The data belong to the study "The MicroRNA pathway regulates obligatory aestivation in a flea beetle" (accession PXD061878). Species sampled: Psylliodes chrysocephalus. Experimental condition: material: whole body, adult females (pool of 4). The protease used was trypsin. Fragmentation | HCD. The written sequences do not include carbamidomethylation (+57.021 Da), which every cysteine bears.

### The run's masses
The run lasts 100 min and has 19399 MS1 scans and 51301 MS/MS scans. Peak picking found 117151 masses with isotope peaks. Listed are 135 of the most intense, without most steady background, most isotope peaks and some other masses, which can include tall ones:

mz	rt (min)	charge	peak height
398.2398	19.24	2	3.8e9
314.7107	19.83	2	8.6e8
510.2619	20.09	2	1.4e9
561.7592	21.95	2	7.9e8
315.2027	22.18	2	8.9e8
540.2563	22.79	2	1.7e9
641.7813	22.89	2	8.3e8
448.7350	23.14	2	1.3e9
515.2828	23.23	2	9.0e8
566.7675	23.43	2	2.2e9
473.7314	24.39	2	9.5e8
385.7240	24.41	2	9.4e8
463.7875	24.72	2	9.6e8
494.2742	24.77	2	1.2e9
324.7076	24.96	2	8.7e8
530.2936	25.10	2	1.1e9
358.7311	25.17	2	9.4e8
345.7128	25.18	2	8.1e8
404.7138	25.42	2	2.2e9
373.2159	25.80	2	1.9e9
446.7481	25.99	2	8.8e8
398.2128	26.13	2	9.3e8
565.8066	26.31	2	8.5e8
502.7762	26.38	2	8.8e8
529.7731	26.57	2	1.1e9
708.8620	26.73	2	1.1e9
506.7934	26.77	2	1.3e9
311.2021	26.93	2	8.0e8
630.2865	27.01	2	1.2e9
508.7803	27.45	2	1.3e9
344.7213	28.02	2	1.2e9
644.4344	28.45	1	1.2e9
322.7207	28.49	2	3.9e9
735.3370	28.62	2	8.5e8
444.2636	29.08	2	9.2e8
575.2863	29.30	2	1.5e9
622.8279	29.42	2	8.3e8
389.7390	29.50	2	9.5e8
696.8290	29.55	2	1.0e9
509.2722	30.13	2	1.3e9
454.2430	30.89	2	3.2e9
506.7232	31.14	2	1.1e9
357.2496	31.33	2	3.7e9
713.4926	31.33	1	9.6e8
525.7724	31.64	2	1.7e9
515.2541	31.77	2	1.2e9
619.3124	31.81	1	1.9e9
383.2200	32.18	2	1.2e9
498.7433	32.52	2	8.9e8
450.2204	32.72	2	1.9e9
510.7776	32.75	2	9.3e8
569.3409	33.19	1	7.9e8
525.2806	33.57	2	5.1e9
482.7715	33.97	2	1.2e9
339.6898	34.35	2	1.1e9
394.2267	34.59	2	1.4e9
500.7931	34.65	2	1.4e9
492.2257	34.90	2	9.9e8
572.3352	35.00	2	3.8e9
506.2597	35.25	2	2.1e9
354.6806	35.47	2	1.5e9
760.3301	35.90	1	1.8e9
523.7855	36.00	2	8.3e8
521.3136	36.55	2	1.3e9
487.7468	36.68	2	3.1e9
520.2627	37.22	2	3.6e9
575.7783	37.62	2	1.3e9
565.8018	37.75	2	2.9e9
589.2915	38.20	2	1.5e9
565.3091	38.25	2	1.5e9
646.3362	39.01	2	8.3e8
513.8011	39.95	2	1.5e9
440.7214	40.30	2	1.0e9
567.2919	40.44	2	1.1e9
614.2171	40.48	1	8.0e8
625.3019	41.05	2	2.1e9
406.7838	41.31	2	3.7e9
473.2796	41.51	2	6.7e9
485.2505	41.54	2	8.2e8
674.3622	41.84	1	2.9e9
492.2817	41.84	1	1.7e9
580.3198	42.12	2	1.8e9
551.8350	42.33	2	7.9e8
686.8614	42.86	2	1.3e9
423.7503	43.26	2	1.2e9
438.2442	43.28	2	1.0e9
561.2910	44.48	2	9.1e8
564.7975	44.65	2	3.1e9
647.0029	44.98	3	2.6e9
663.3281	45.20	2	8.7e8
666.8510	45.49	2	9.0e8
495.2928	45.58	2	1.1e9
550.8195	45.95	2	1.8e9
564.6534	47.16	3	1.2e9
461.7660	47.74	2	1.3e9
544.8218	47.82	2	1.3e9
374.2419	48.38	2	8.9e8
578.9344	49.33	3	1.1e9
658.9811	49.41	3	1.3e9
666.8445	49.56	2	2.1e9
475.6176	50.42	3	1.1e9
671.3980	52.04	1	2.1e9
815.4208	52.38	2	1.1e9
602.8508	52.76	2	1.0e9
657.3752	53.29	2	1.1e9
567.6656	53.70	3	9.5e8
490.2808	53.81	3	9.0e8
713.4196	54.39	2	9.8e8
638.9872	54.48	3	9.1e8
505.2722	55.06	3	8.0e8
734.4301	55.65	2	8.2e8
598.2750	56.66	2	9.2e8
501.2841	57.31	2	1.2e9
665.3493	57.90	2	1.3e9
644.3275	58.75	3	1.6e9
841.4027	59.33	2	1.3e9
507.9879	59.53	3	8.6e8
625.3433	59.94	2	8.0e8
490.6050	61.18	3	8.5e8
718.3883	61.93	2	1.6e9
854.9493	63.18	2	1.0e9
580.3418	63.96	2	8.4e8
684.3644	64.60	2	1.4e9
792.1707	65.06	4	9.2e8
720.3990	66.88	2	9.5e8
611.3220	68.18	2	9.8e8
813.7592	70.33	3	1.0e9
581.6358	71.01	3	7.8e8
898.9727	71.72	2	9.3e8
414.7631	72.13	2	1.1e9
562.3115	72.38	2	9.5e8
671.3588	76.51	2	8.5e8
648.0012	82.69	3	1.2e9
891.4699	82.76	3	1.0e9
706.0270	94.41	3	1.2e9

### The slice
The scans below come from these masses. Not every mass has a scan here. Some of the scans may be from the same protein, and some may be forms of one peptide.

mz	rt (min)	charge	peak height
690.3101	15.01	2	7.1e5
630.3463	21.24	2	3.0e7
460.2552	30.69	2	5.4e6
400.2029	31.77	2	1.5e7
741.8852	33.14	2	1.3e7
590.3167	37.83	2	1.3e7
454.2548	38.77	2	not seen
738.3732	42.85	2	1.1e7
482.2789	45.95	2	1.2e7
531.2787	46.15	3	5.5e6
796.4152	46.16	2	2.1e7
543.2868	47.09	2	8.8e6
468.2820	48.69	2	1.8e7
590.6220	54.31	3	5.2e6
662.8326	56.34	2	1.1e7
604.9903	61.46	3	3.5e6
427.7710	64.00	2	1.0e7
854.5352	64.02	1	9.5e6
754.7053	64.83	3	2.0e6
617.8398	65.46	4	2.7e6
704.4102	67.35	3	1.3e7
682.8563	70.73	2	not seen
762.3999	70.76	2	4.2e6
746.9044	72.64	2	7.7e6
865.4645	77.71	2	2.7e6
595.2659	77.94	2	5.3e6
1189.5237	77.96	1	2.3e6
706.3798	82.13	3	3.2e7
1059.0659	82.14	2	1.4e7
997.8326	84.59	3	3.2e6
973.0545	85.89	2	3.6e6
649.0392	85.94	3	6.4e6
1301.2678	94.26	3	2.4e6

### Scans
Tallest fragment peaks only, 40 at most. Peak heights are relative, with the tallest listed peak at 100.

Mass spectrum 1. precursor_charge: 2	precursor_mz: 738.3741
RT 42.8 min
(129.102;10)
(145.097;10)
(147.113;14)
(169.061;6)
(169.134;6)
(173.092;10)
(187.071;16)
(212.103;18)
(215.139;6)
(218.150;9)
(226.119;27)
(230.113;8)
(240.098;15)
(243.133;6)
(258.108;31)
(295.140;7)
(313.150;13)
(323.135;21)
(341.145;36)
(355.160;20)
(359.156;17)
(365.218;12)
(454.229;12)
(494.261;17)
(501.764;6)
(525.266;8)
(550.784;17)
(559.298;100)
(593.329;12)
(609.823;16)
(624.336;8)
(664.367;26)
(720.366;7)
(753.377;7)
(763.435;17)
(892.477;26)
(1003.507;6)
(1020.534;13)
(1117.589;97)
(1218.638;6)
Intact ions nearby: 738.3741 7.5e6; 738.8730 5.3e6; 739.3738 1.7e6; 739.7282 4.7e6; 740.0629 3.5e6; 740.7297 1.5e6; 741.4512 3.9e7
Interpretation: EGATPQEVAVEFAK
Confidence in the match: near certain, 99%
Ions assigned: 129.10 -> y1-H2O+ | 145.10 -> int. AT-CO | 147.11 -> y1+ | 169.06 -> b2-H2O+ | 173.09 -> int. AT | 187.07 -> b2+ | 218.15 -> y2+ | 226.12 -> int. PQ | 230.11 -> a3+ | 240.10 -> b3-H2O+ | 258.11 -> b3+ | 341.15 -> b4-H2O+ | 355.16 -> int. PQE | 359.16 -> b4+ | 365.22 -> y3+ | 454.23 -> int. PQEV | 494.26 -> y4+ | 501.76 -> y9-H2O++ | 525.27 -> int. PQEVA | 550.78 -> y10-NH3++ | 559.30 -> y10++ | 593.33 -> y5+ | 609.82 -> y11++ | 624.34 -> int. PQEVAV | 664.37 -> y6+ | 763.44 -> y7+ | 892.48 -> y8+ | 1003.51 -> y9-NH3+ | 1020.53 -> y9+ | 1117.59 -> y10+ | 1218.64 -> y11+

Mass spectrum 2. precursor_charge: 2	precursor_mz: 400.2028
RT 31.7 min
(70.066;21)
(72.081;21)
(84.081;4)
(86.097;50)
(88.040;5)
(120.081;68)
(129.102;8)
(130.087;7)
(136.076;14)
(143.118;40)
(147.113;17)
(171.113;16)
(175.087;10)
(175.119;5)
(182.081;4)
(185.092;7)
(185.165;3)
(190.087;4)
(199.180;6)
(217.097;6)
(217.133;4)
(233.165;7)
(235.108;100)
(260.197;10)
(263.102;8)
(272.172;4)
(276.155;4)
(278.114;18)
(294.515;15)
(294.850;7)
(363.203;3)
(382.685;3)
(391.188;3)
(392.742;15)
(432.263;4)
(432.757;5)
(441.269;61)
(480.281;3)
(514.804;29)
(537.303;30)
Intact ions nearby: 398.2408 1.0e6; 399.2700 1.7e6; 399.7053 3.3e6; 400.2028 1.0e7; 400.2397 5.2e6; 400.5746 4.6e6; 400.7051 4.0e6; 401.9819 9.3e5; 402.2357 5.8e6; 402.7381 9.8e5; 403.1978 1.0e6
Interpretation: DFGGYIK
Confidence in the match: toss-up, 55%
Ions assigned: 84.08 -> K-NH3 immonium | 86.10 -> L/I immonium | 88.04 -> a1+ | 120.08 -> F immonium | 129.10 -> y1-H2O+ | 130.09 -> y1-NH3+ | 136.08 -> Y immonium | 147.11 -> y1+ | 235.11 -> a2+ | 260.20 -> y2+ | 263.10 -> b2+ | 278.11 -> int. GGY | 480.28 -> y4+ | 537.30 -> y5+

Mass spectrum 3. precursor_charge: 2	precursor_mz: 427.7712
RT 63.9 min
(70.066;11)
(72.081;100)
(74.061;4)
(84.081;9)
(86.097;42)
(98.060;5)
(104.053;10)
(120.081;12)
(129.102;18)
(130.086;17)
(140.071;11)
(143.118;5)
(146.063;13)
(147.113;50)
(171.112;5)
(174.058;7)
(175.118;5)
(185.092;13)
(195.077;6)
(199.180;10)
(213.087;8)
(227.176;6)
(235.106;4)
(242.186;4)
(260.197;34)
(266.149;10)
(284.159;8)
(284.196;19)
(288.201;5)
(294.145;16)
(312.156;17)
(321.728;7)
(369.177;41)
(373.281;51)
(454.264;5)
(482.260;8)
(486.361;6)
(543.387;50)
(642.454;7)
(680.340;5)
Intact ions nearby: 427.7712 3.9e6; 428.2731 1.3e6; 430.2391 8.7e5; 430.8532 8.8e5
Interpretation: [-17.0265]-QTVGLLLK
Confidence in the match: near certain, 99%
Ions assigned: 72.08 -> V immonium | 74.06 -> T immonium | 84.08 -> K-NH3 immonium | 86.10 -> L/I immonium | 129.10 -> y1-H2O+ | 130.09 -> y1-NH3+ | 143.12 -> int. GL-CO | 147.11 -> y1+ | 171.11 -> int. GL | 185.09 -> a2+ | 195.08 -> b2-H2O+ | 199.18 -> int. LL-CO | 213.09 -> b2+ | 227.18 -> int. LL | 242.19 -> y2-H2O+ | 260.20 -> y2+ | 284.16 -> a3+ | 284.20 -> int. GLL | 294.15 -> b3-H2O+ | 312.16 -> b3+ | 321.73 -> y6++ | 369.18 -> b4+ | 373.28 -> y3+ | 454.26 -> a5+ | 482.26 -> b5+ | 486.36 -> y4+ | 543.39 -> y5+ | 642.45 -> y6+

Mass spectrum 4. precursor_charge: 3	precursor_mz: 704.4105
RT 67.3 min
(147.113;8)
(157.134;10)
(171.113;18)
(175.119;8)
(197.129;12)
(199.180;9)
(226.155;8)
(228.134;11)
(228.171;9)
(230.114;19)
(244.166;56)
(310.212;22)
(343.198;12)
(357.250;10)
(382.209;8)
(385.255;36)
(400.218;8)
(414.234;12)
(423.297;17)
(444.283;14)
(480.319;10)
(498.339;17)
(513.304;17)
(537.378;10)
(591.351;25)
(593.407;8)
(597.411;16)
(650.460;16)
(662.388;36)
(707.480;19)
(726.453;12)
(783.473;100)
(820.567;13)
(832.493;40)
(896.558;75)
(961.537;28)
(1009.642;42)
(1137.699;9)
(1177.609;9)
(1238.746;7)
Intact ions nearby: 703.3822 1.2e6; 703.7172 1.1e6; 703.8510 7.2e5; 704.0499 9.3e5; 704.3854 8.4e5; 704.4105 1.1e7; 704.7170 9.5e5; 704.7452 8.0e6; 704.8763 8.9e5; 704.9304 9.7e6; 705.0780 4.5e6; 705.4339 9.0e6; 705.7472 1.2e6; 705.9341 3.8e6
Interpretation: KVPVLIGINSEEGLAFSLPK
Confidence in the match: near certain, 99%
Ions assigned: 147.11 -> y1+ | 226.16 -> y2-H2O+ | 228.17 -> b2+ | 244.17 -> y2+ | 310.21 -> int. PVL | 357.25 -> y3+ | 423.30 -> int. PVLI | 444.28 -> y4+ | 480.32 -> int. PVLIG | 537.38 -> b5+ | 591.35 -> y5+ | 593.41 -> int. PVLIGI | 650.46 -> b6+ | 662.39 -> y6+ | 707.48 -> b7+ | 820.57 -> b8+ | 832.49 -> y8+ | 961.54 -> y9+ | 1177.61 -> y11+

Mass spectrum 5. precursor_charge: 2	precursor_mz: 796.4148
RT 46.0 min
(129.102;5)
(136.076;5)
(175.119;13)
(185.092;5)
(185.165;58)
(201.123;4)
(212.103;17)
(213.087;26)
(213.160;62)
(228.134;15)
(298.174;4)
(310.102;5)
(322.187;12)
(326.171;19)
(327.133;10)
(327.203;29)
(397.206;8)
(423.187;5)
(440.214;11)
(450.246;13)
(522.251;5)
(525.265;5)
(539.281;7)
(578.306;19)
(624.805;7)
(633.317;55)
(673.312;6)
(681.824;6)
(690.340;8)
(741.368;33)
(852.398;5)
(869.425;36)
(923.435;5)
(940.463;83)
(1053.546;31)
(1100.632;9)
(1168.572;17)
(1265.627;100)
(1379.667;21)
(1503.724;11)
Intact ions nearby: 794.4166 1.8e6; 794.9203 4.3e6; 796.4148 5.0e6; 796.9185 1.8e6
Interpretation: VLNPDIAQYQQFR
Confidence in the match: near certain, 99%
Ions assigned: 136.08 -> Y immonium | 175.12 -> y1+ | 185.09 -> int. PD-CO | 185.17 -> a2+ | 212.10 -> int. NP | 213.09 -> int. PD | 213.16 -> b2+ | 228.13 -> int. LN | 322.19 -> y2+ | 326.17 -> int. PDI | 327.20 -> b3+ | 397.21 -> int. PDIA | 440.21 -> int. LNPD | 450.25 -> y3+ | 522.25 -> b5-NH3+ | 525.27 -> int. PDIAQ | 539.28 -> b5+ | 578.31 -> y4+ | 624.81 -> y10-NH3++ | 633.32 -> y10++ | 681.82 -> y11-NH3++ | 690.34 -> y11++ | 741.37 -> y5+ | 852.40 -> y6-NH3+ | 869.43 -> y6+ | 923.44 -> y7-NH3+ | 940.46 -> y7+ | 1053.55 -> y8+ | 1168.57 -> y9+ | 1265.63 -> y10+ | 1379.67 -> y11+

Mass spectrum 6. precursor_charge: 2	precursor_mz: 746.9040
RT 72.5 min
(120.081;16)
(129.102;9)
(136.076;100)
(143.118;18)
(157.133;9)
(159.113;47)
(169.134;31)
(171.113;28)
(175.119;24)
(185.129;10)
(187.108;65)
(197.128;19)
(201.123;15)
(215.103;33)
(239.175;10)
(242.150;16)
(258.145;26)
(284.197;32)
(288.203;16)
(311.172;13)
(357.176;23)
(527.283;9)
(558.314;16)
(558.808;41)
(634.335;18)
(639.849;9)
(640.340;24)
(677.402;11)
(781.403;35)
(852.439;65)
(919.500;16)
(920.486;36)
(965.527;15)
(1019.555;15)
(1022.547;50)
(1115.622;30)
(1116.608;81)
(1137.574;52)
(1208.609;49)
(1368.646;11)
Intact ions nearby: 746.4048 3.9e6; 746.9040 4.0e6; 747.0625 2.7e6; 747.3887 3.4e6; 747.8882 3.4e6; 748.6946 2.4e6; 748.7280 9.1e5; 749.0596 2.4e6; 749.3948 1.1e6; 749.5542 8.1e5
Interpretation: LGGLDALLFECRK at M+1
Confidence in the match: long shot, 30%
Close rivals: LGLGDALLFECRK at M+1 [long shot, 30%]
The peaks leave doubt about the order of one residue pair.
Ions assigned for the leading candidate: 120.08 -> F immonium | 129.10 -> y1-H2O+ | 143.12 -> a2+ | 171.11 -> b2+ | 527.28 -> b6+ | 852.44 -> y6+ | 965.53 -> y7+

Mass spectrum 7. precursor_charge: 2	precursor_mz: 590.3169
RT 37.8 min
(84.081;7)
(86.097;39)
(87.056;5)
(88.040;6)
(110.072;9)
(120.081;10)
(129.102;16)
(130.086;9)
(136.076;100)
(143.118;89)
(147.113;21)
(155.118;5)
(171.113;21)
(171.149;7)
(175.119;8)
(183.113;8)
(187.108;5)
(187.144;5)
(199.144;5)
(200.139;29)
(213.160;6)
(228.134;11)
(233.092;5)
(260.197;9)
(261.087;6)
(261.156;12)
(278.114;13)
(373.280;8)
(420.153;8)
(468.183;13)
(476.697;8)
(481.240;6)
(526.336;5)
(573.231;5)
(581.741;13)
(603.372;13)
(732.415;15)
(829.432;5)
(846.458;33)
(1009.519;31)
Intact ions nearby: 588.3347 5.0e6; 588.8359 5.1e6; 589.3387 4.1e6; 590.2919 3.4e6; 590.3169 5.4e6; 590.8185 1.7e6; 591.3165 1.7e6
Interpretation: GIYNETELLK
Confidence in the match: near certain, 99%
Ions assigned: 84.08 -> K-NH3 immonium | 86.10 -> L/I immonium | 87.06 -> N immonium | 129.10 -> y1-H2O+ | 130.09 -> y1-NH3+ | 136.08 -> Y immonium | 143.12 -> a2+ | 147.11 -> y1+ | 171.11 -> b2+ | 260.20 -> y2+ | 278.11 -> int. YN | 373.28 -> y3+ | 603.37 -> y5+ | 732.42 -> y6+ | 829.43 -> y7-NH3+ | 846.46 -> y7+ | 1009.52 -> y8+

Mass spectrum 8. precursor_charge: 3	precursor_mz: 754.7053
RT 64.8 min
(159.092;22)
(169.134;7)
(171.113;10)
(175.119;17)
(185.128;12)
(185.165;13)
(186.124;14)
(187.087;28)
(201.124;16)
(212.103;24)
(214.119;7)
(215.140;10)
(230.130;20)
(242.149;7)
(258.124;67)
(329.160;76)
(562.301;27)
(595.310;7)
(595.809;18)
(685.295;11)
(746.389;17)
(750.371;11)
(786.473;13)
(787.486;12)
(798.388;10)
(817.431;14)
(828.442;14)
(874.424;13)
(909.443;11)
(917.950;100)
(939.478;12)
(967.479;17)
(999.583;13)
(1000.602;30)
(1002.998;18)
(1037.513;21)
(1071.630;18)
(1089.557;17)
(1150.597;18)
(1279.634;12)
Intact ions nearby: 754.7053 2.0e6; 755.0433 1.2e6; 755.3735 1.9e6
Interpretation: AWAVPTYGHELGYALCNALR
Confidence in the match: very likely, 90%
Ions assigned: 159.09 -> W immonium | 171.11 -> int. AV | 175.12 -> y1+ | 185.13 -> int. AL | 230.13 -> a2+ | 258.12 -> b2+ | 329.16 -> b3+ | 685.30 -> int. PTYGHE | 746.39 -> y6+ | 817.43 -> y7+ | 909.44 -> y16-NH3++ | 917.95 -> y16++ | 967.48 -> y17++ | 1003.00 -> y18++ | 1037.51 -> y9+ | 1150.60 -> y10+ | 1279.63 -> y11+

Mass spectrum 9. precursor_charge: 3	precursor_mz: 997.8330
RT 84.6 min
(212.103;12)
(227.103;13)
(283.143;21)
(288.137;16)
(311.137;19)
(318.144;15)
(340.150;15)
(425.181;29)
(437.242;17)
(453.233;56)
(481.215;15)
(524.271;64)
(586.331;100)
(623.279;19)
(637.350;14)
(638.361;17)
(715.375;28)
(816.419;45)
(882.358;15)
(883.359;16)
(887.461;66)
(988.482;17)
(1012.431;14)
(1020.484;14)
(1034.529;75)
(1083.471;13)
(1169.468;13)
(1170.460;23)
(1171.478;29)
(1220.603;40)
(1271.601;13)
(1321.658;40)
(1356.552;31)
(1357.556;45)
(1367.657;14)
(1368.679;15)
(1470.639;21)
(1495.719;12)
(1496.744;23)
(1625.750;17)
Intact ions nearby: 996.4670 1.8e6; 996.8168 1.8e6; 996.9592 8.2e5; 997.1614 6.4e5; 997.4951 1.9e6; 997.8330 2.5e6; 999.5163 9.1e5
Interpretation: YFNPTPEPDPLLGNITWFATEPNSLR at M+2
Confidence in the match: very likely, 90%
Ions assigned: 212.10 -> int. NP | 227.10 -> int. PE | 283.14 -> a2+ | 288.14 -> int. TW | 311.14 -> b2+ | 425.18 -> b3+ | 586.33 -> y5+ | 623.28 -> b5+ | 715.38 -> y6+ | 816.42 -> y7+ | 887.46 -> y8+ | 1034.53 -> y9+ | 1220.60 -> y10+ | 1271.60 -> b11+ | 1321.66 -> y11+ | 1367.66 -> b12-NH3+

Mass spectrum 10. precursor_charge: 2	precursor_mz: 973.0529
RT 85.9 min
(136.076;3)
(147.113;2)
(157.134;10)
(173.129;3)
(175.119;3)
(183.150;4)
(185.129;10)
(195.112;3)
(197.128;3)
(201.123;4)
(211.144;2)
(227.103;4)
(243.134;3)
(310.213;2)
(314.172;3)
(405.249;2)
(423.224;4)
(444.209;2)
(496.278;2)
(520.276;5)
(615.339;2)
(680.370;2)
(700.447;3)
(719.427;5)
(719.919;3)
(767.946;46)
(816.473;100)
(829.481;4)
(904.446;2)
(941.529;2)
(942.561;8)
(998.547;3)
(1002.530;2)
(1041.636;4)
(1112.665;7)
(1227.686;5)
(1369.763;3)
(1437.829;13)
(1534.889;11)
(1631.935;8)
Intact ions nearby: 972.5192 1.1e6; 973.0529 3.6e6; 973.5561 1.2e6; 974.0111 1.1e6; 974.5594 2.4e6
Interpretation: AIEPPPLDAVIEAEVLLR
Confidence in the match: near certain, 99%
Ions assigned: 157.13 -> a2+ | 175.12 -> y1+ | 183.15 -> int. PL-CO | 185.13 -> b2+ | 195.11 -> int. PP | 211.14 -> int. PL | 227.10 -> int. EP | 243.13 -> int. IE | 314.17 -> b3+ | 405.25 -> int. PPPL | 423.22 -> int. PPLD | 496.28 -> int. PLDAV | 520.28 -> int. PPPLD | 700.45 -> y6+ | 719.43 -> y13++ | 767.95 -> y14++ | 816.47 -> y15++ | 829.48 -> y7+ | 942.56 -> y8+ | 1041.64 -> y9+ | 1112.67 -> y10+ | 1227.69 -> y11+ | 1437.83 -> y13+ | 1534.89 -> y14+ | 1631.94 -> y15+

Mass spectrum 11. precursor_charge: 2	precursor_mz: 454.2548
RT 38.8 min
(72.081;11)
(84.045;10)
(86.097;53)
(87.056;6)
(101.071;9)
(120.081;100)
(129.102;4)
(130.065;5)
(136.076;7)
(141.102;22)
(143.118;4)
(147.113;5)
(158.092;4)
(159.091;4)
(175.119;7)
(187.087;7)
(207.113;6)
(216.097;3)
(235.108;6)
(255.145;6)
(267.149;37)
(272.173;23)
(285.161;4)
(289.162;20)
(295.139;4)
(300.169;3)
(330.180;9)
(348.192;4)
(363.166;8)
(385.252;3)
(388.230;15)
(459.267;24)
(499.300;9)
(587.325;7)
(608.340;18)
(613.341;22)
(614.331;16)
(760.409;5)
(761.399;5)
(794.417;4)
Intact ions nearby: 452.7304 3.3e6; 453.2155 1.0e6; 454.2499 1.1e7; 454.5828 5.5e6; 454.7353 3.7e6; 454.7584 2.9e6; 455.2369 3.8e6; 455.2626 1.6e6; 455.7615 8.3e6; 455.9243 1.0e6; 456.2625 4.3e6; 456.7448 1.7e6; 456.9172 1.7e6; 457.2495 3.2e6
Interpretation: LWAYLNK
Confidence in the match: long shot, 30%
Close rivals: LWTNFVK [long shot, 30%]
More than one peptide fits the precursor and some of the fragments.
Ions assigned for the leading candidate: 86.10 -> L/I immonium | 87.06 -> N immonium | 129.10 -> y1-H2O+ | 136.08 -> Y immonium | 147.11 -> y1+ | 159.09 -> W immonium | 272.17 -> a2+ | 300.17 -> b2+ | 348.19 -> int. AYL | 608.34 -> y5+ | 761.40 -> b6+ | 794.42 -> y6+

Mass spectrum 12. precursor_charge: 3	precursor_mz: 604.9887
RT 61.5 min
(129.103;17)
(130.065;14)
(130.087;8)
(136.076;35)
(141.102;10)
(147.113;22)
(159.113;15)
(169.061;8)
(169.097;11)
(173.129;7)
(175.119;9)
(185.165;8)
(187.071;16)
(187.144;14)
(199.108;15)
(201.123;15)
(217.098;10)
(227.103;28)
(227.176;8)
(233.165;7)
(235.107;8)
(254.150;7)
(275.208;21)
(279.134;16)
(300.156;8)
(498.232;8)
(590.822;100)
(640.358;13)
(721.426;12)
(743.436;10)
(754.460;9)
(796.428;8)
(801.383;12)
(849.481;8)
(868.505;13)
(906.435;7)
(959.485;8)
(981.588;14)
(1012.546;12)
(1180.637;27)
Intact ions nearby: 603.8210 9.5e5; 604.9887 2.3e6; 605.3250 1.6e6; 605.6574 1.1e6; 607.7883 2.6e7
Interpretation: EGLFSVPAYQAFIDKK
Confidence in the match: near certain, 99%
Ions assigned: 129.10 -> y1-H2O+ | 130.09 -> y1-NH3+ | 136.08 -> Y immonium | 141.10 -> int. PA-CO | 147.11 -> y1+ | 169.06 -> b2-H2O+ | 169.10 -> int. PA | 187.07 -> b2+ | 217.10 -> int. FS-H2O | 235.11 -> int. FS | 275.21 -> y2+ | 300.16 -> b3+ | 590.82 -> y10++ | 640.36 -> y11++ | 721.43 -> y6+ | 849.48 -> y7+ | 1012.55 -> y8+ | 1180.64 -> y10+

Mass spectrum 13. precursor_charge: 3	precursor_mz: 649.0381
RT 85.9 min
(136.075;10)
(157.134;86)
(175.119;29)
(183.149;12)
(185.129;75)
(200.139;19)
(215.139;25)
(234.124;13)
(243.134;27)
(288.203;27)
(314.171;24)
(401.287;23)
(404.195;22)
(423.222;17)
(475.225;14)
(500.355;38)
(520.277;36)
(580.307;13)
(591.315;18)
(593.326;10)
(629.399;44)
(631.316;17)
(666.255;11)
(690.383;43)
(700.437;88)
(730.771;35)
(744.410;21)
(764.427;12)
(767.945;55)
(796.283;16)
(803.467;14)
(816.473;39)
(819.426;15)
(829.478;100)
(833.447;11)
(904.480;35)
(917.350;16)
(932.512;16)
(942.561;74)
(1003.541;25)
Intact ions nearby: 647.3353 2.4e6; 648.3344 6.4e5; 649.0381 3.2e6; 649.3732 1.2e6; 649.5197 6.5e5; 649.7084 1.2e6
Same neutral mass as scan 10, in a different charge state and at about the same time. Shared peaks include scan 10's b2+, b3+, y1+, y6+, y7+, y8+, y14++ and y15++.
Interpretation: AIEPPPLDAVIEAEVLLR
Confidence in the match: near certain, 99%
Ions assigned: 157.13 -> a2+ | 175.12 -> y1+ | 185.13 -> b2+ | 215.14 -> int. IE-CO | 243.13 -> int. IE | 288.20 -> y2+ | 314.17 -> b3+ | 401.29 -> y3+ | 423.22 -> int. PPLD | 500.36 -> y4+ | 520.28 -> int. PPPLD | 591.32 -> int. PPPLDA | 593.33 -> int. PPLDAV | 629.40 -> y5+ | 700.44 -> y6+ | 767.95 -> y14++ | 816.47 -> y15++ | 829.48 -> y7+ | 833.45 -> b8+ | 904.48 -> b9+ | 942.56 -> y8+ | 1003.54 -> b10+

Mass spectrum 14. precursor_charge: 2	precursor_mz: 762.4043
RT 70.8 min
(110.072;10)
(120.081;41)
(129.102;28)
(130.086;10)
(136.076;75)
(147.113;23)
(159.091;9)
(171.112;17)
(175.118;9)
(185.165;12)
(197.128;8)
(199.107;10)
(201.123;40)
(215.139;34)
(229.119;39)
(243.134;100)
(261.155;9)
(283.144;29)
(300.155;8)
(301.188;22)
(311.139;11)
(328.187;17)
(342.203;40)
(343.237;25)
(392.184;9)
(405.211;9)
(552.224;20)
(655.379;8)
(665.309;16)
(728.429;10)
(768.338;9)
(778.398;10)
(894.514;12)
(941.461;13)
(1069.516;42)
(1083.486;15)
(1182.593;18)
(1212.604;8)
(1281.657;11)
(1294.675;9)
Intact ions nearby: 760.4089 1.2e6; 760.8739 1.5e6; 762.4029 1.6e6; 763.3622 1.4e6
Interpretation: IEVLGAYLLCMNK
Confidence in the match: near certain, 99%
Ions assigned: 129.10 -> y1-H2O+ | 130.09 -> y1-NH3+ | 136.08 -> Y immonium | 147.11 -> y1+ | 171.11 -> int. LG | 201.12 -> int. EV-CO | 215.14 -> a2+ | 229.12 -> int. EV | 243.13 -> b2+ | 261.16 -> y2+ | 342.20 -> b3+ | 405.21 -> int. LGAY | 552.22 -> y4+ | 665.31 -> y5+ | 778.40 -> y6+ | 941.46 -> y7+ | 1069.52 -> y9+ | 1182.59 -> y10+ | 1281.66 -> y11+

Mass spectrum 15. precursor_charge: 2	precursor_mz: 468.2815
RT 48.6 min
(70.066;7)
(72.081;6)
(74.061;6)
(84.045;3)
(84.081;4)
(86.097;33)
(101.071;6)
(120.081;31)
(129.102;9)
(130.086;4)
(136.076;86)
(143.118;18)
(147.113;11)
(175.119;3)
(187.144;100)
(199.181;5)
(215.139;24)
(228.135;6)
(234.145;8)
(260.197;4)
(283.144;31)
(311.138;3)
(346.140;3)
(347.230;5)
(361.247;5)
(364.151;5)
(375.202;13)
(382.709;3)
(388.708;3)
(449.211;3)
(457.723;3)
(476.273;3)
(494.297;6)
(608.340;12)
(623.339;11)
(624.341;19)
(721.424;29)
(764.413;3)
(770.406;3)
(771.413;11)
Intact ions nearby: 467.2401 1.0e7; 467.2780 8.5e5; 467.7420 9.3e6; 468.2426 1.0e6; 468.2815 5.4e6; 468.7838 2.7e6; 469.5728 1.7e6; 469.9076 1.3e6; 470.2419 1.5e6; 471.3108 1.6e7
Interpretation: TLINFLSK
Confidence in the match: near certain, 99%
Ions assigned: 74.06 -> a1+ | 84.08 -> K-NH3 immonium | 86.10 -> L/I immonium | 120.08 -> F immonium | 129.10 -> y1-H2O+ | 130.09 -> y1-NH3+ | 147.11 -> y1+ | 187.14 -> a2+ | 215.14 -> b2+ | 228.14 -> int. IN | 234.15 -> y2+ | 347.23 -> y3+ | 375.20 -> int. INF | 494.30 -> y4+ | 608.34 -> y5+ | 721.42 -> y6+
Probable co-eluting peptide: YFFDTLK, charge 2, m/z 467.24; its peaks: 260.20 -> y2+ | 311.14 -> b2+ | 361.25 -> y3+ | 476.27 -> y4+ | 623.34 -> y5+ | 770.41 -> y6+

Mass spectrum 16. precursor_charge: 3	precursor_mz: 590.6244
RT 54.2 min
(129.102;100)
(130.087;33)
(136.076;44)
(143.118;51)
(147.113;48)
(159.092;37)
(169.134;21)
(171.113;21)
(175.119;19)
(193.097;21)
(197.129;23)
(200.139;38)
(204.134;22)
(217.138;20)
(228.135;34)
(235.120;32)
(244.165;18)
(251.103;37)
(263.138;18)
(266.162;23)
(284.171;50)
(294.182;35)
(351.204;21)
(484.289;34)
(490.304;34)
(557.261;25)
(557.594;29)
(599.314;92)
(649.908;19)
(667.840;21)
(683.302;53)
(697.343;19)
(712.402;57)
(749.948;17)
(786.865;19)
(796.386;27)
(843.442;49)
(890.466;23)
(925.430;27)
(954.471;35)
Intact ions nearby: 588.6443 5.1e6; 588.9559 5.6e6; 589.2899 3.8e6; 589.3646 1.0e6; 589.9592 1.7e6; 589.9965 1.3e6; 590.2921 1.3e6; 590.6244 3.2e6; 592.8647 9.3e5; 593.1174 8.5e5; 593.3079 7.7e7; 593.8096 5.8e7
Interpretation: DYKFEIEMIDSLHK at M+2
Confidence in the match: very likely, 90%
Ions assigned: 129.10 -> y1-H2O+ | 130.09 -> y1-NH3+ | 136.08 -> Y immonium | 147.11 -> y1+ | 251.10 -> a2+ | 266.16 -> y2-H2O+ | 284.17 -> y2+ | 484.29 -> y4+ | 599.31 -> y5+ | 683.30 -> b5+ | 712.40 -> y6+ | 796.39 -> b6+ | 843.44 -> y7+ | 925.43 -> b7+ | 954.47 -> y8-H2O+

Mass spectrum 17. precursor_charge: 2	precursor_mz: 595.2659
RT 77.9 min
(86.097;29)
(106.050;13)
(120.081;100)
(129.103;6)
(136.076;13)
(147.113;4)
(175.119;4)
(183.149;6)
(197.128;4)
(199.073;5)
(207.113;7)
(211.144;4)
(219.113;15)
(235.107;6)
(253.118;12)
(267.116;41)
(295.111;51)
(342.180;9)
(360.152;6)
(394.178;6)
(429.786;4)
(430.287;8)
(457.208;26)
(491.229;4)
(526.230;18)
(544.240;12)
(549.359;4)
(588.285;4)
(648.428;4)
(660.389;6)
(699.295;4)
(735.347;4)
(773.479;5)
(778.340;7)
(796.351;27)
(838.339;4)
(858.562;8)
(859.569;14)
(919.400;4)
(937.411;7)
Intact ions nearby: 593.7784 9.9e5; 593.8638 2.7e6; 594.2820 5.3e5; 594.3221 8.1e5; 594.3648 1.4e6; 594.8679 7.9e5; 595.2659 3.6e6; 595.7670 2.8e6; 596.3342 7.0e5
Interpretation: YMVPPFDSFS
Confidence in the match: near certain, 99%
Ions assigned: 106.05 -> y1+ | 120.08 -> F immonium | 136.08 -> Y immonium | 197.13 -> int. VP | 235.11 -> y2-H2O+ | 253.12 -> y2+ | 267.12 -> a2+ | 295.11 -> b2+ | 342.18 -> int. PPF | 360.15 -> int. PFD | 394.18 -> b3+ | 457.21 -> int. PPFD | 491.23 -> b4+ | 544.24 -> int. PPFDS | 588.29 -> b5+ | 699.30 -> y6+ | 735.35 -> b6+ | 778.34 -> y7-H2O+ | 796.35 -> y7+ | 919.40 -> b8-H2O+ | 937.41 -> b8+

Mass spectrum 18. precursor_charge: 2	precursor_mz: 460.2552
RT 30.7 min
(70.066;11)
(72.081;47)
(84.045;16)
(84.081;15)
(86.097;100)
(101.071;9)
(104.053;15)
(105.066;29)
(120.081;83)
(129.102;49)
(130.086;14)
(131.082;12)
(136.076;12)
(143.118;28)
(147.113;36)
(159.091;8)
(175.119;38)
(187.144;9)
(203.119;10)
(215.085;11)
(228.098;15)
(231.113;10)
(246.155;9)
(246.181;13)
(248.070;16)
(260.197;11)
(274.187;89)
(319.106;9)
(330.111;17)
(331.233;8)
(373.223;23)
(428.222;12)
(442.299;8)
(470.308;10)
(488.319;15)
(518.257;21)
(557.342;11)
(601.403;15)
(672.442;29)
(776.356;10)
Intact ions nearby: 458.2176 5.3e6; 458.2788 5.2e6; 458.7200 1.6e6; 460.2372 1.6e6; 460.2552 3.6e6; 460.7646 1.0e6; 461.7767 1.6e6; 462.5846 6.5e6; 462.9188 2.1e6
Interpretation: SCALSIIR
Confidence in the match: near certain, 98%
Ions assigned: 86.10 -> L/I immonium | 175.12 -> y1+ | 248.07 -> b2+ | 319.11 -> b3+ | 470.31 -> y4-H2O+ | 488.32 -> y4+ | 601.40 -> y5+ | 672.44 -> y6+

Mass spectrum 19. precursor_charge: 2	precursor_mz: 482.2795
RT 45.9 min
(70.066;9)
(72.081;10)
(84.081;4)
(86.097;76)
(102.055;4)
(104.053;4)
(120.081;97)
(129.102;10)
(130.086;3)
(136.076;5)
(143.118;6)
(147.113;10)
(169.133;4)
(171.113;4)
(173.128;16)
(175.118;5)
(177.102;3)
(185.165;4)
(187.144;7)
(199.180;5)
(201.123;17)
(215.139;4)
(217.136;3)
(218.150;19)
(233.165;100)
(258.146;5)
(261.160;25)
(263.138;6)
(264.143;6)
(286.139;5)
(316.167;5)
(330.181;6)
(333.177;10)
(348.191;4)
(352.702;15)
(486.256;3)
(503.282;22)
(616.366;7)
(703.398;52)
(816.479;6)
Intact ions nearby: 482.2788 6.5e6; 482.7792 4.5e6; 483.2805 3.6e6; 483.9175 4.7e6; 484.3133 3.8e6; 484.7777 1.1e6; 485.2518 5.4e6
Interpretation: FLSIGLDAK
Confidence in the match: near certain, 99%
Ions assigned: 84.08 -> K-NH3 immonium | 86.10 -> L/I immonium | 120.08 -> F immonium | 129.10 -> y1-H2O+ | 130.09 -> y1-NH3+ | 143.12 -> int. IG-CO | 147.11 -> y1+ | 171.11 -> int. IG | 201.12 -> y2-NH3+ | 218.15 -> y2+ | 233.17 -> a2+ | 258.15 -> int. SIG | 261.16 -> b2+ | 286.14 -> int. GLD | 330.18 -> b3-H2O+ | 333.18 -> y3+ | 348.19 -> b3+ | 486.26 -> y5-NH3+ | 503.28 -> y5+ | 616.37 -> y6+ | 703.40 -> y7+ | 816.48 -> y8+

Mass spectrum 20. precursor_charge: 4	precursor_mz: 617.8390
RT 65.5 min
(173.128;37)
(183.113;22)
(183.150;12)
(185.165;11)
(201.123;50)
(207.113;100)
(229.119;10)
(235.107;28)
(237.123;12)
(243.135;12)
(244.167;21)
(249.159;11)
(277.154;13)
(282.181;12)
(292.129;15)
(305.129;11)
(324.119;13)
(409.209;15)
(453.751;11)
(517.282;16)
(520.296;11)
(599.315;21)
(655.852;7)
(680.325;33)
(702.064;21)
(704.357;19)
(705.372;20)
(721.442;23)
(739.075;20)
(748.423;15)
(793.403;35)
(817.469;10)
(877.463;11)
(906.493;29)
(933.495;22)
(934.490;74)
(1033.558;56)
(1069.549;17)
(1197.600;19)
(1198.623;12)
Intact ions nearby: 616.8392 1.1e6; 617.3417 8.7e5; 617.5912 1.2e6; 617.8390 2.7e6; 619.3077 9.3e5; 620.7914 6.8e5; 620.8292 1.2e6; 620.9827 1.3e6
Interpretation: AYQGGPLKIEVLGAYLLCMNKK at M+2
Confidence in the match: very likely, 90%
Ions assigned: 207.11 -> a2+ | 235.11 -> b2+ | 292.13 -> int. GAY | 453.75 -> y7++ | 520.30 -> y4+ | 599.32 -> y10++ | 655.85 -> y11++ | 680.33 -> y5+ | 702.06 -> y19+++ | 705.37 -> y12++ | 793.40 -> y6+ | 906.49 -> y7+ | 1069.55 -> y8+ | 1197.60 -> y10+

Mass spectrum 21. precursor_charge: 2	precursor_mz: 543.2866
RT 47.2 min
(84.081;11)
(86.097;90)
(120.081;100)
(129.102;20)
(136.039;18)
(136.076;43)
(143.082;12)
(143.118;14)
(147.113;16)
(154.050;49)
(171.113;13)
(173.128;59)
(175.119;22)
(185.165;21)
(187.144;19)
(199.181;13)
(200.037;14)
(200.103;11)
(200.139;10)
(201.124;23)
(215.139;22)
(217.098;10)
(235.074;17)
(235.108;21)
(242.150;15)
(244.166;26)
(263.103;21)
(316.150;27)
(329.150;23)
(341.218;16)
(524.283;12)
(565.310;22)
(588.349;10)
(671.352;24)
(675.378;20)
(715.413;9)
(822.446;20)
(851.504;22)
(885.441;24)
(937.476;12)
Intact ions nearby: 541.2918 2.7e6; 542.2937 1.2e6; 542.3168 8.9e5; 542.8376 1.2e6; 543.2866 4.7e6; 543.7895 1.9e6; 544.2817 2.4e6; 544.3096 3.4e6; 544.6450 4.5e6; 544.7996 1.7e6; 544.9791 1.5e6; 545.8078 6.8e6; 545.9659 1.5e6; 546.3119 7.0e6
Interpretation: SLDVFVSYR
Confidence in the match: near certain, 99%
Ions assigned: 86.10 -> L/I immonium | 120.08 -> F immonium | 136.08 -> Y immonium | 173.13 -> a2+ | 175.12 -> y1+ | 201.12 -> b2+ | 316.15 -> b3+ | 524.28 -> y4+ | 671.35 -> y5+ | 885.44 -> y7+

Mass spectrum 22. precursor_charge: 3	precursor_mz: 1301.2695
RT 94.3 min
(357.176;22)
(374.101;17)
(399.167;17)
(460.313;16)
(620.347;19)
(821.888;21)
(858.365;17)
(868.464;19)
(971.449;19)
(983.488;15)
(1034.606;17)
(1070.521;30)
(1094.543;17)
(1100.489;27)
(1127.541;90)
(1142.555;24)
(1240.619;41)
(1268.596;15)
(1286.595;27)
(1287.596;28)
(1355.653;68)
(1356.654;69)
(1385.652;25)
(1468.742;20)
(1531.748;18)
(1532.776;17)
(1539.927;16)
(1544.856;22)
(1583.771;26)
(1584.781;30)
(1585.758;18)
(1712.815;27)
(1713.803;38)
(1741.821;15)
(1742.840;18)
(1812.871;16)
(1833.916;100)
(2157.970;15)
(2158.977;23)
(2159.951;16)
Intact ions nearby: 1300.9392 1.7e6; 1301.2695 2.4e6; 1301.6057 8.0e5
Interpretation: none found

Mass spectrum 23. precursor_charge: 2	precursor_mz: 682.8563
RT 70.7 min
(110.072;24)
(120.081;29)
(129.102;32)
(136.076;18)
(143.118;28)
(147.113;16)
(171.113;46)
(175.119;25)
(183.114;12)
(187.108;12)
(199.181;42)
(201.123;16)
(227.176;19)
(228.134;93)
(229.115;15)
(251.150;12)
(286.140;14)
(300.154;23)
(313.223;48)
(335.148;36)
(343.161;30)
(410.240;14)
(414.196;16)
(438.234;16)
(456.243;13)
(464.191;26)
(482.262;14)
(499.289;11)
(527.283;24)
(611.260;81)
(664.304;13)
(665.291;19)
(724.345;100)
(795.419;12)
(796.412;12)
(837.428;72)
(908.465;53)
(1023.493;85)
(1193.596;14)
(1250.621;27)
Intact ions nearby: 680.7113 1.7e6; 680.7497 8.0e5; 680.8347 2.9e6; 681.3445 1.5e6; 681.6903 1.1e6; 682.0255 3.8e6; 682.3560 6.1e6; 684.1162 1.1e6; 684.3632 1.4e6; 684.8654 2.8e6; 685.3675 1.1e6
Interpretation: LGGLDALLFECR at M+1
Confidence in the match: near certain, 99%
Ions assigned: 120.08 -> F immonium | 143.12 -> a2+ | 171.11 -> b2+ | 175.12 -> y1+ | 199.18 -> int. LL-CO | 227.18 -> int. LL | 228.13 -> b3+ | 286.14 -> int. GLD | 300.15 -> int. LDA | 335.15 -> y2+ | 343.16 -> int. GGLD | 438.23 -> b5-H2O+ | 456.24 -> b5+ | 464.19 -> y3+ | 499.29 -> a6+ | 527.28 -> b6+ | 611.26 -> y4+ | 724.35 -> y5+ | 837.43 -> y6+ | 908.47 -> y7+ | 1023.49 -> y8+ | 1193.60 -> y10+ | 1250.62 -> y11+

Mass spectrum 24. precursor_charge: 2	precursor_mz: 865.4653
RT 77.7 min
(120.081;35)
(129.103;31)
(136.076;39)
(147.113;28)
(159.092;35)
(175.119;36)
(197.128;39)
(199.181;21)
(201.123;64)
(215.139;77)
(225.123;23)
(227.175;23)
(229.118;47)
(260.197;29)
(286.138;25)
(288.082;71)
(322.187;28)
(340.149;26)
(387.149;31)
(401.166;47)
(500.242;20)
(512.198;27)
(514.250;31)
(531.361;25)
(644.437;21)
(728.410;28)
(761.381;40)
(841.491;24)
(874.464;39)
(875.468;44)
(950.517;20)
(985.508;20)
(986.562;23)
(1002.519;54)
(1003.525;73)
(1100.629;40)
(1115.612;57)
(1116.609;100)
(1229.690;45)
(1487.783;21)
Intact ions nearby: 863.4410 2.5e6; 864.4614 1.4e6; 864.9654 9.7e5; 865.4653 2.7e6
Interpretation: VDGDLLLQLTEENLR at M+2
Confidence in the match: near certain, 99%
Ions assigned: 175.12 -> y1+ | 286.14 -> int. GDL | 288.08 -> int. DGD | 387.15 -> b4+ | 401.17 -> int. DGDL | 500.24 -> b5+ | 761.38 -> y6+ | 874.46 -> y7+ | 875.47 -> y7+ iso1 | 950.52 -> b9-NH3+ | 985.51 -> y8-NH3+ | 1002.52 -> y8+ | 1003.53 -> y8+ iso1 | 1115.61 -> y9+ | 1116.61 -> y9+ iso1

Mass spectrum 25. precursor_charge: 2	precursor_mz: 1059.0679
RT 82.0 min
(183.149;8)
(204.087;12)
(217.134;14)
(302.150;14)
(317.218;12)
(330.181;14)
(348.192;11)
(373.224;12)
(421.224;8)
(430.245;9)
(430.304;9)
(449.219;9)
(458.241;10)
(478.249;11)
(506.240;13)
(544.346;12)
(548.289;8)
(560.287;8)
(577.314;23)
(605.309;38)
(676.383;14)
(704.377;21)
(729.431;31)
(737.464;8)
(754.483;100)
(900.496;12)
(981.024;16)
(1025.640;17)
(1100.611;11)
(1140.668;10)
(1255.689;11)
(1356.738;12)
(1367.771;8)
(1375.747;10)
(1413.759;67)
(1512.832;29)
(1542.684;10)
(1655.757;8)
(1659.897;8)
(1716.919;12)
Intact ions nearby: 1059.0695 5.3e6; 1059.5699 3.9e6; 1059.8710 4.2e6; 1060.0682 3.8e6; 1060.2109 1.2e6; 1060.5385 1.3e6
Interpretation: VGPFGFVGTDDGTIPLNLGLK
Confidence in the match: near certain, 99%
Ions assigned: 302.15 -> int. GPF | 317.22 -> y3+ | 430.25 -> a5+ | 430.30 -> y4+ | 449.22 -> int. PFGF | 458.24 -> b5+ | 544.35 -> y5+ | 548.29 -> int. PFGFV | 577.31 -> a6+ | 605.31 -> b6+ | 676.38 -> a7+ | 704.38 -> b7+ | 754.48 -> y7+ | 981.02 -> y19++ | 1025.64 -> y10+ | 1140.67 -> y11+ | 1255.69 -> y12+ | 1356.74 -> y13+ | 1413.76 -> y14+ | 1512.83 -> y15+ | 1659.90 -> y16+ | 1716.92 -> y17+

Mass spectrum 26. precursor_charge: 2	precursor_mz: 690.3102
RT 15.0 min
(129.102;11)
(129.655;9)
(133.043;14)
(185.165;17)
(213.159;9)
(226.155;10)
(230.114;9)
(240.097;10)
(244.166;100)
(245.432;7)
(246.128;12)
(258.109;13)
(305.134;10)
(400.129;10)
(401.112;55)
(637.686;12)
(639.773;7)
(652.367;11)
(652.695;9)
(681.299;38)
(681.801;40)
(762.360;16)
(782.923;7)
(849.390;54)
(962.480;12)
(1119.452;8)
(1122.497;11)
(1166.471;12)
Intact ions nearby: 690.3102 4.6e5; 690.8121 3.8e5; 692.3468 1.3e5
Interpretation: QECISSTNTDPK
Confidence in the match: very likely, 90%
Ions assigned: 129.10 -> y1-H2O+ | 133.04 -> C(cam) immonium | 226.16 -> y2-H2O+ | 230.11 -> a2+ | 240.10 -> b2-H2O+ | 244.17 -> y2+ | 258.11 -> b2+ | 400.13 -> b3-H2O+ | 401.11 -> b3-NH3+ | 681.30 -> precursor-H2O++ | 681.80 -> precursor-NH3++ | 762.36 -> y7+ | 849.39 -> y8+ | 962.48 -> y9+ | 1122.50 -> y10+

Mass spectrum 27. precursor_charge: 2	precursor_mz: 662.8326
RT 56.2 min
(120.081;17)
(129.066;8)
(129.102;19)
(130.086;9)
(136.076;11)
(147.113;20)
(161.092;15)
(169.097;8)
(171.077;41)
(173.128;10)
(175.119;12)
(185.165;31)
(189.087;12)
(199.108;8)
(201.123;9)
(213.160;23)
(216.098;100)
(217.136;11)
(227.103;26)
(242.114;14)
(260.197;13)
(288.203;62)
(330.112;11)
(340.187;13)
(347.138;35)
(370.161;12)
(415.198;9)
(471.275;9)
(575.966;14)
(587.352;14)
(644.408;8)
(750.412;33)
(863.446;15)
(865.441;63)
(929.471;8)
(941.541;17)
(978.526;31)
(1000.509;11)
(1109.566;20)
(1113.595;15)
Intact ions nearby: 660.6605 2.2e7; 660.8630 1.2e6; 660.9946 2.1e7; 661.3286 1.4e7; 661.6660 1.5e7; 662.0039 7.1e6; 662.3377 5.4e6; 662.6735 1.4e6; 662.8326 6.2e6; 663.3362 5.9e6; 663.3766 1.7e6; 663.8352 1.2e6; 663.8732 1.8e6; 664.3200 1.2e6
Interpretation: TNMIDYAIDIR
Confidence in the match: near certain, 99%
Ions assigned: 136.08 -> Y immonium | 175.12 -> y1+ | 216.10 -> b2+ | 288.20 -> y2+ | 330.11 -> b3-NH3+ | 347.14 -> b3+ | 587.35 -> y5+ | 750.41 -> y6+ | 865.44 -> y7+ | 978.53 -> y8+ | 1109.57 -> y9+

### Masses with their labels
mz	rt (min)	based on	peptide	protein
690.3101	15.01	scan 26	QECISSTNTDPK	Uncharacterized protein (A0A9P0CXU6)
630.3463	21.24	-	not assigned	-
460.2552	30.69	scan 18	SCALSIIR	RNA helicase (A0A9P0CNC9)
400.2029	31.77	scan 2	DFGGYIK (uncertain)	Carboxylic ester hydrolase (A0A9P0GKW7), if the peptide is right
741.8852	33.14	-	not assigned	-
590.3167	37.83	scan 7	GIYNETELLK	Eukaryotic translation initiation factor 3 subunit E (A0A9P0D885)
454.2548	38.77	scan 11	LWAYLNK (only a guess)	-
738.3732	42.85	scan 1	EGATPQEVAVEFAK	Uncharacterized protein (A0A9P0CXU6)
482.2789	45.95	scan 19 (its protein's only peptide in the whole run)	FLSIGLDAK	Heparanase (A0A9P0D9I6) (rests on one peptide)
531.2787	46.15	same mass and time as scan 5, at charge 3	VLNPDIAQYQQFR	Uncharacterized protein (A0A9P0CXU6)
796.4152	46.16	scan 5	VLNPDIAQYQQFR	Uncharacterized protein (A0A9P0CXU6)
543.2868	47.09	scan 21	SLDVFVSYR	ADP-ribosyl cyclase/cyclic ADP-ribose hydrolase (A0A9P0GK66)
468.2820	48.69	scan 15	TLINFLSK	Eukaryotic translation initiation factor 3 subunit E (A0A9P0D885)
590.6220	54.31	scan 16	DYKFEIEMIDSLHK at M+2	Eukaryotic translation initiation factor 3 subunit E (A0A9P0D885)
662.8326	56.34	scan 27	TNMIDYAIDIR	Eukaryotic translation initiation factor 3 subunit E (A0A9P0D885)
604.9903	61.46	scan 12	EGLFSVPAYQAFIDKK	Carboxylic ester hydrolase (A0A9P0GKW7)
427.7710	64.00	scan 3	[-17.0265]-QTVGLLLK	Carboxylic ester hydrolase (A0A9P0GKW7)
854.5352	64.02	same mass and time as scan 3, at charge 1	[-17.0265]-QTVGLLLK	Carboxylic ester hydrolase (A0A9P0GKW7)
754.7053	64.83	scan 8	AWAVPTYGHELGYALCNALR	ADP-ribosyl cyclase/cyclic ADP-ribose hydrolase (A0A9P0GK66)
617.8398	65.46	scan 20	AYQGGPLKIEVLGAYLLCMNKK at M+2	Uncharacterized protein (A0A9P0CXU6)
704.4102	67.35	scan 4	KVPVLIGINSEEGLAFSLPK	Carboxylic ester hydrolase (A0A9P0GKW7)
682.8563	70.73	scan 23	LGGLDALLFECR at M+1	ADP-ribosyl cyclase/cyclic ADP-ribose hydrolase (A0A9P0GK66)
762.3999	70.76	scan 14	IEVLGAYLLCMNK	Uncharacterized protein (A0A9P0CXU6)
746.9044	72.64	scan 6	LGGLDALLFECRK at M+1 (only a guess)	ADP-ribosyl cyclase/cyclic ADP-ribose hydrolase (A0A9P0GK66), if the peptide is right
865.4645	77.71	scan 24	VDGDLLLQLTEENLR at M+2	ADP-ribosyl cyclase/cyclic ADP-ribose hydrolase (A0A9P0GK66)
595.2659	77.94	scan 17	YMVPPFDSFS	Carboxylic ester hydrolase (A0A9P0GKW7)
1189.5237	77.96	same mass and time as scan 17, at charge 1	YMVPPFDSFS	Carboxylic ester hydrolase (A0A9P0GKW7)
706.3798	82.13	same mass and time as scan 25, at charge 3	VGPFGFVGTDDGTIPLNLGLK	Carboxylic ester hydrolase (A0A9P0GKW7)
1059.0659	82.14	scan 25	VGPFGFVGTDDGTIPLNLGLK	Carboxylic ester hydrolase (A0A9P0GKW7)
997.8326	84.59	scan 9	YFNPTPEPDPLLGNITWFATEPNSLR at M+2	Carboxylic ester hydrolase (A0A9P0GKW7)
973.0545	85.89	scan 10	AIEPPPLDAVIEAEVLLR	RNA helicase (A0A9P0CNC9)
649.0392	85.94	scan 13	AIEPPPLDAVIEAEVLLR	RNA helicase (A0A9P0CNC9)
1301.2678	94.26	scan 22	not assigned	-

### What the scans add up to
- Scans 1, 5, 14, 20 and 26: 5 peptides of Uncharacterized protein (PSYICH_LOCUS10360, A0A9P0CXU6). These scans cover residues 256-280, 285-306 and 347-360 of its 376 residues.
- Scans 3, 4, 9, 12, 17 and 25: 6 peptides of Carboxylic ester hydrolase (PSYICH_LOCUS13449, A0A9P0GKW7). These scans cover residues 163-183, 301-316, 319-338, 366-373, 485-510 and 537-546 of its 546 residues. Scan 2 may belong here too.
- Scans 7, 15, 16 and 27: 4 peptides of Eukaryotic translation initiation factor 3 subunit E (PSYICH_LOCUS14925, A0A9P0D885). These scans cover residues 30-39, 48-58 and 113-134 of its 440 residues.
- Scans 8, 21, 23 and 24: 4 peptides of ADP-ribosyl cyclase/cyclic ADP-ribose hydrolase (PSYICH_LOCUS12991, A0A9P0GK66). These scans cover residues 411-430, 518-529, 746-760 and 870-878 of its 1074 residues. Scan 6 may belong here too.
- Scans 10, 13 and 18: 2 peptides of RNA helicase (PSYICH_LOCUS7741, A0A9P0CNC9). These scans cover residues 226-233 and 821-838 of its 1244 residues.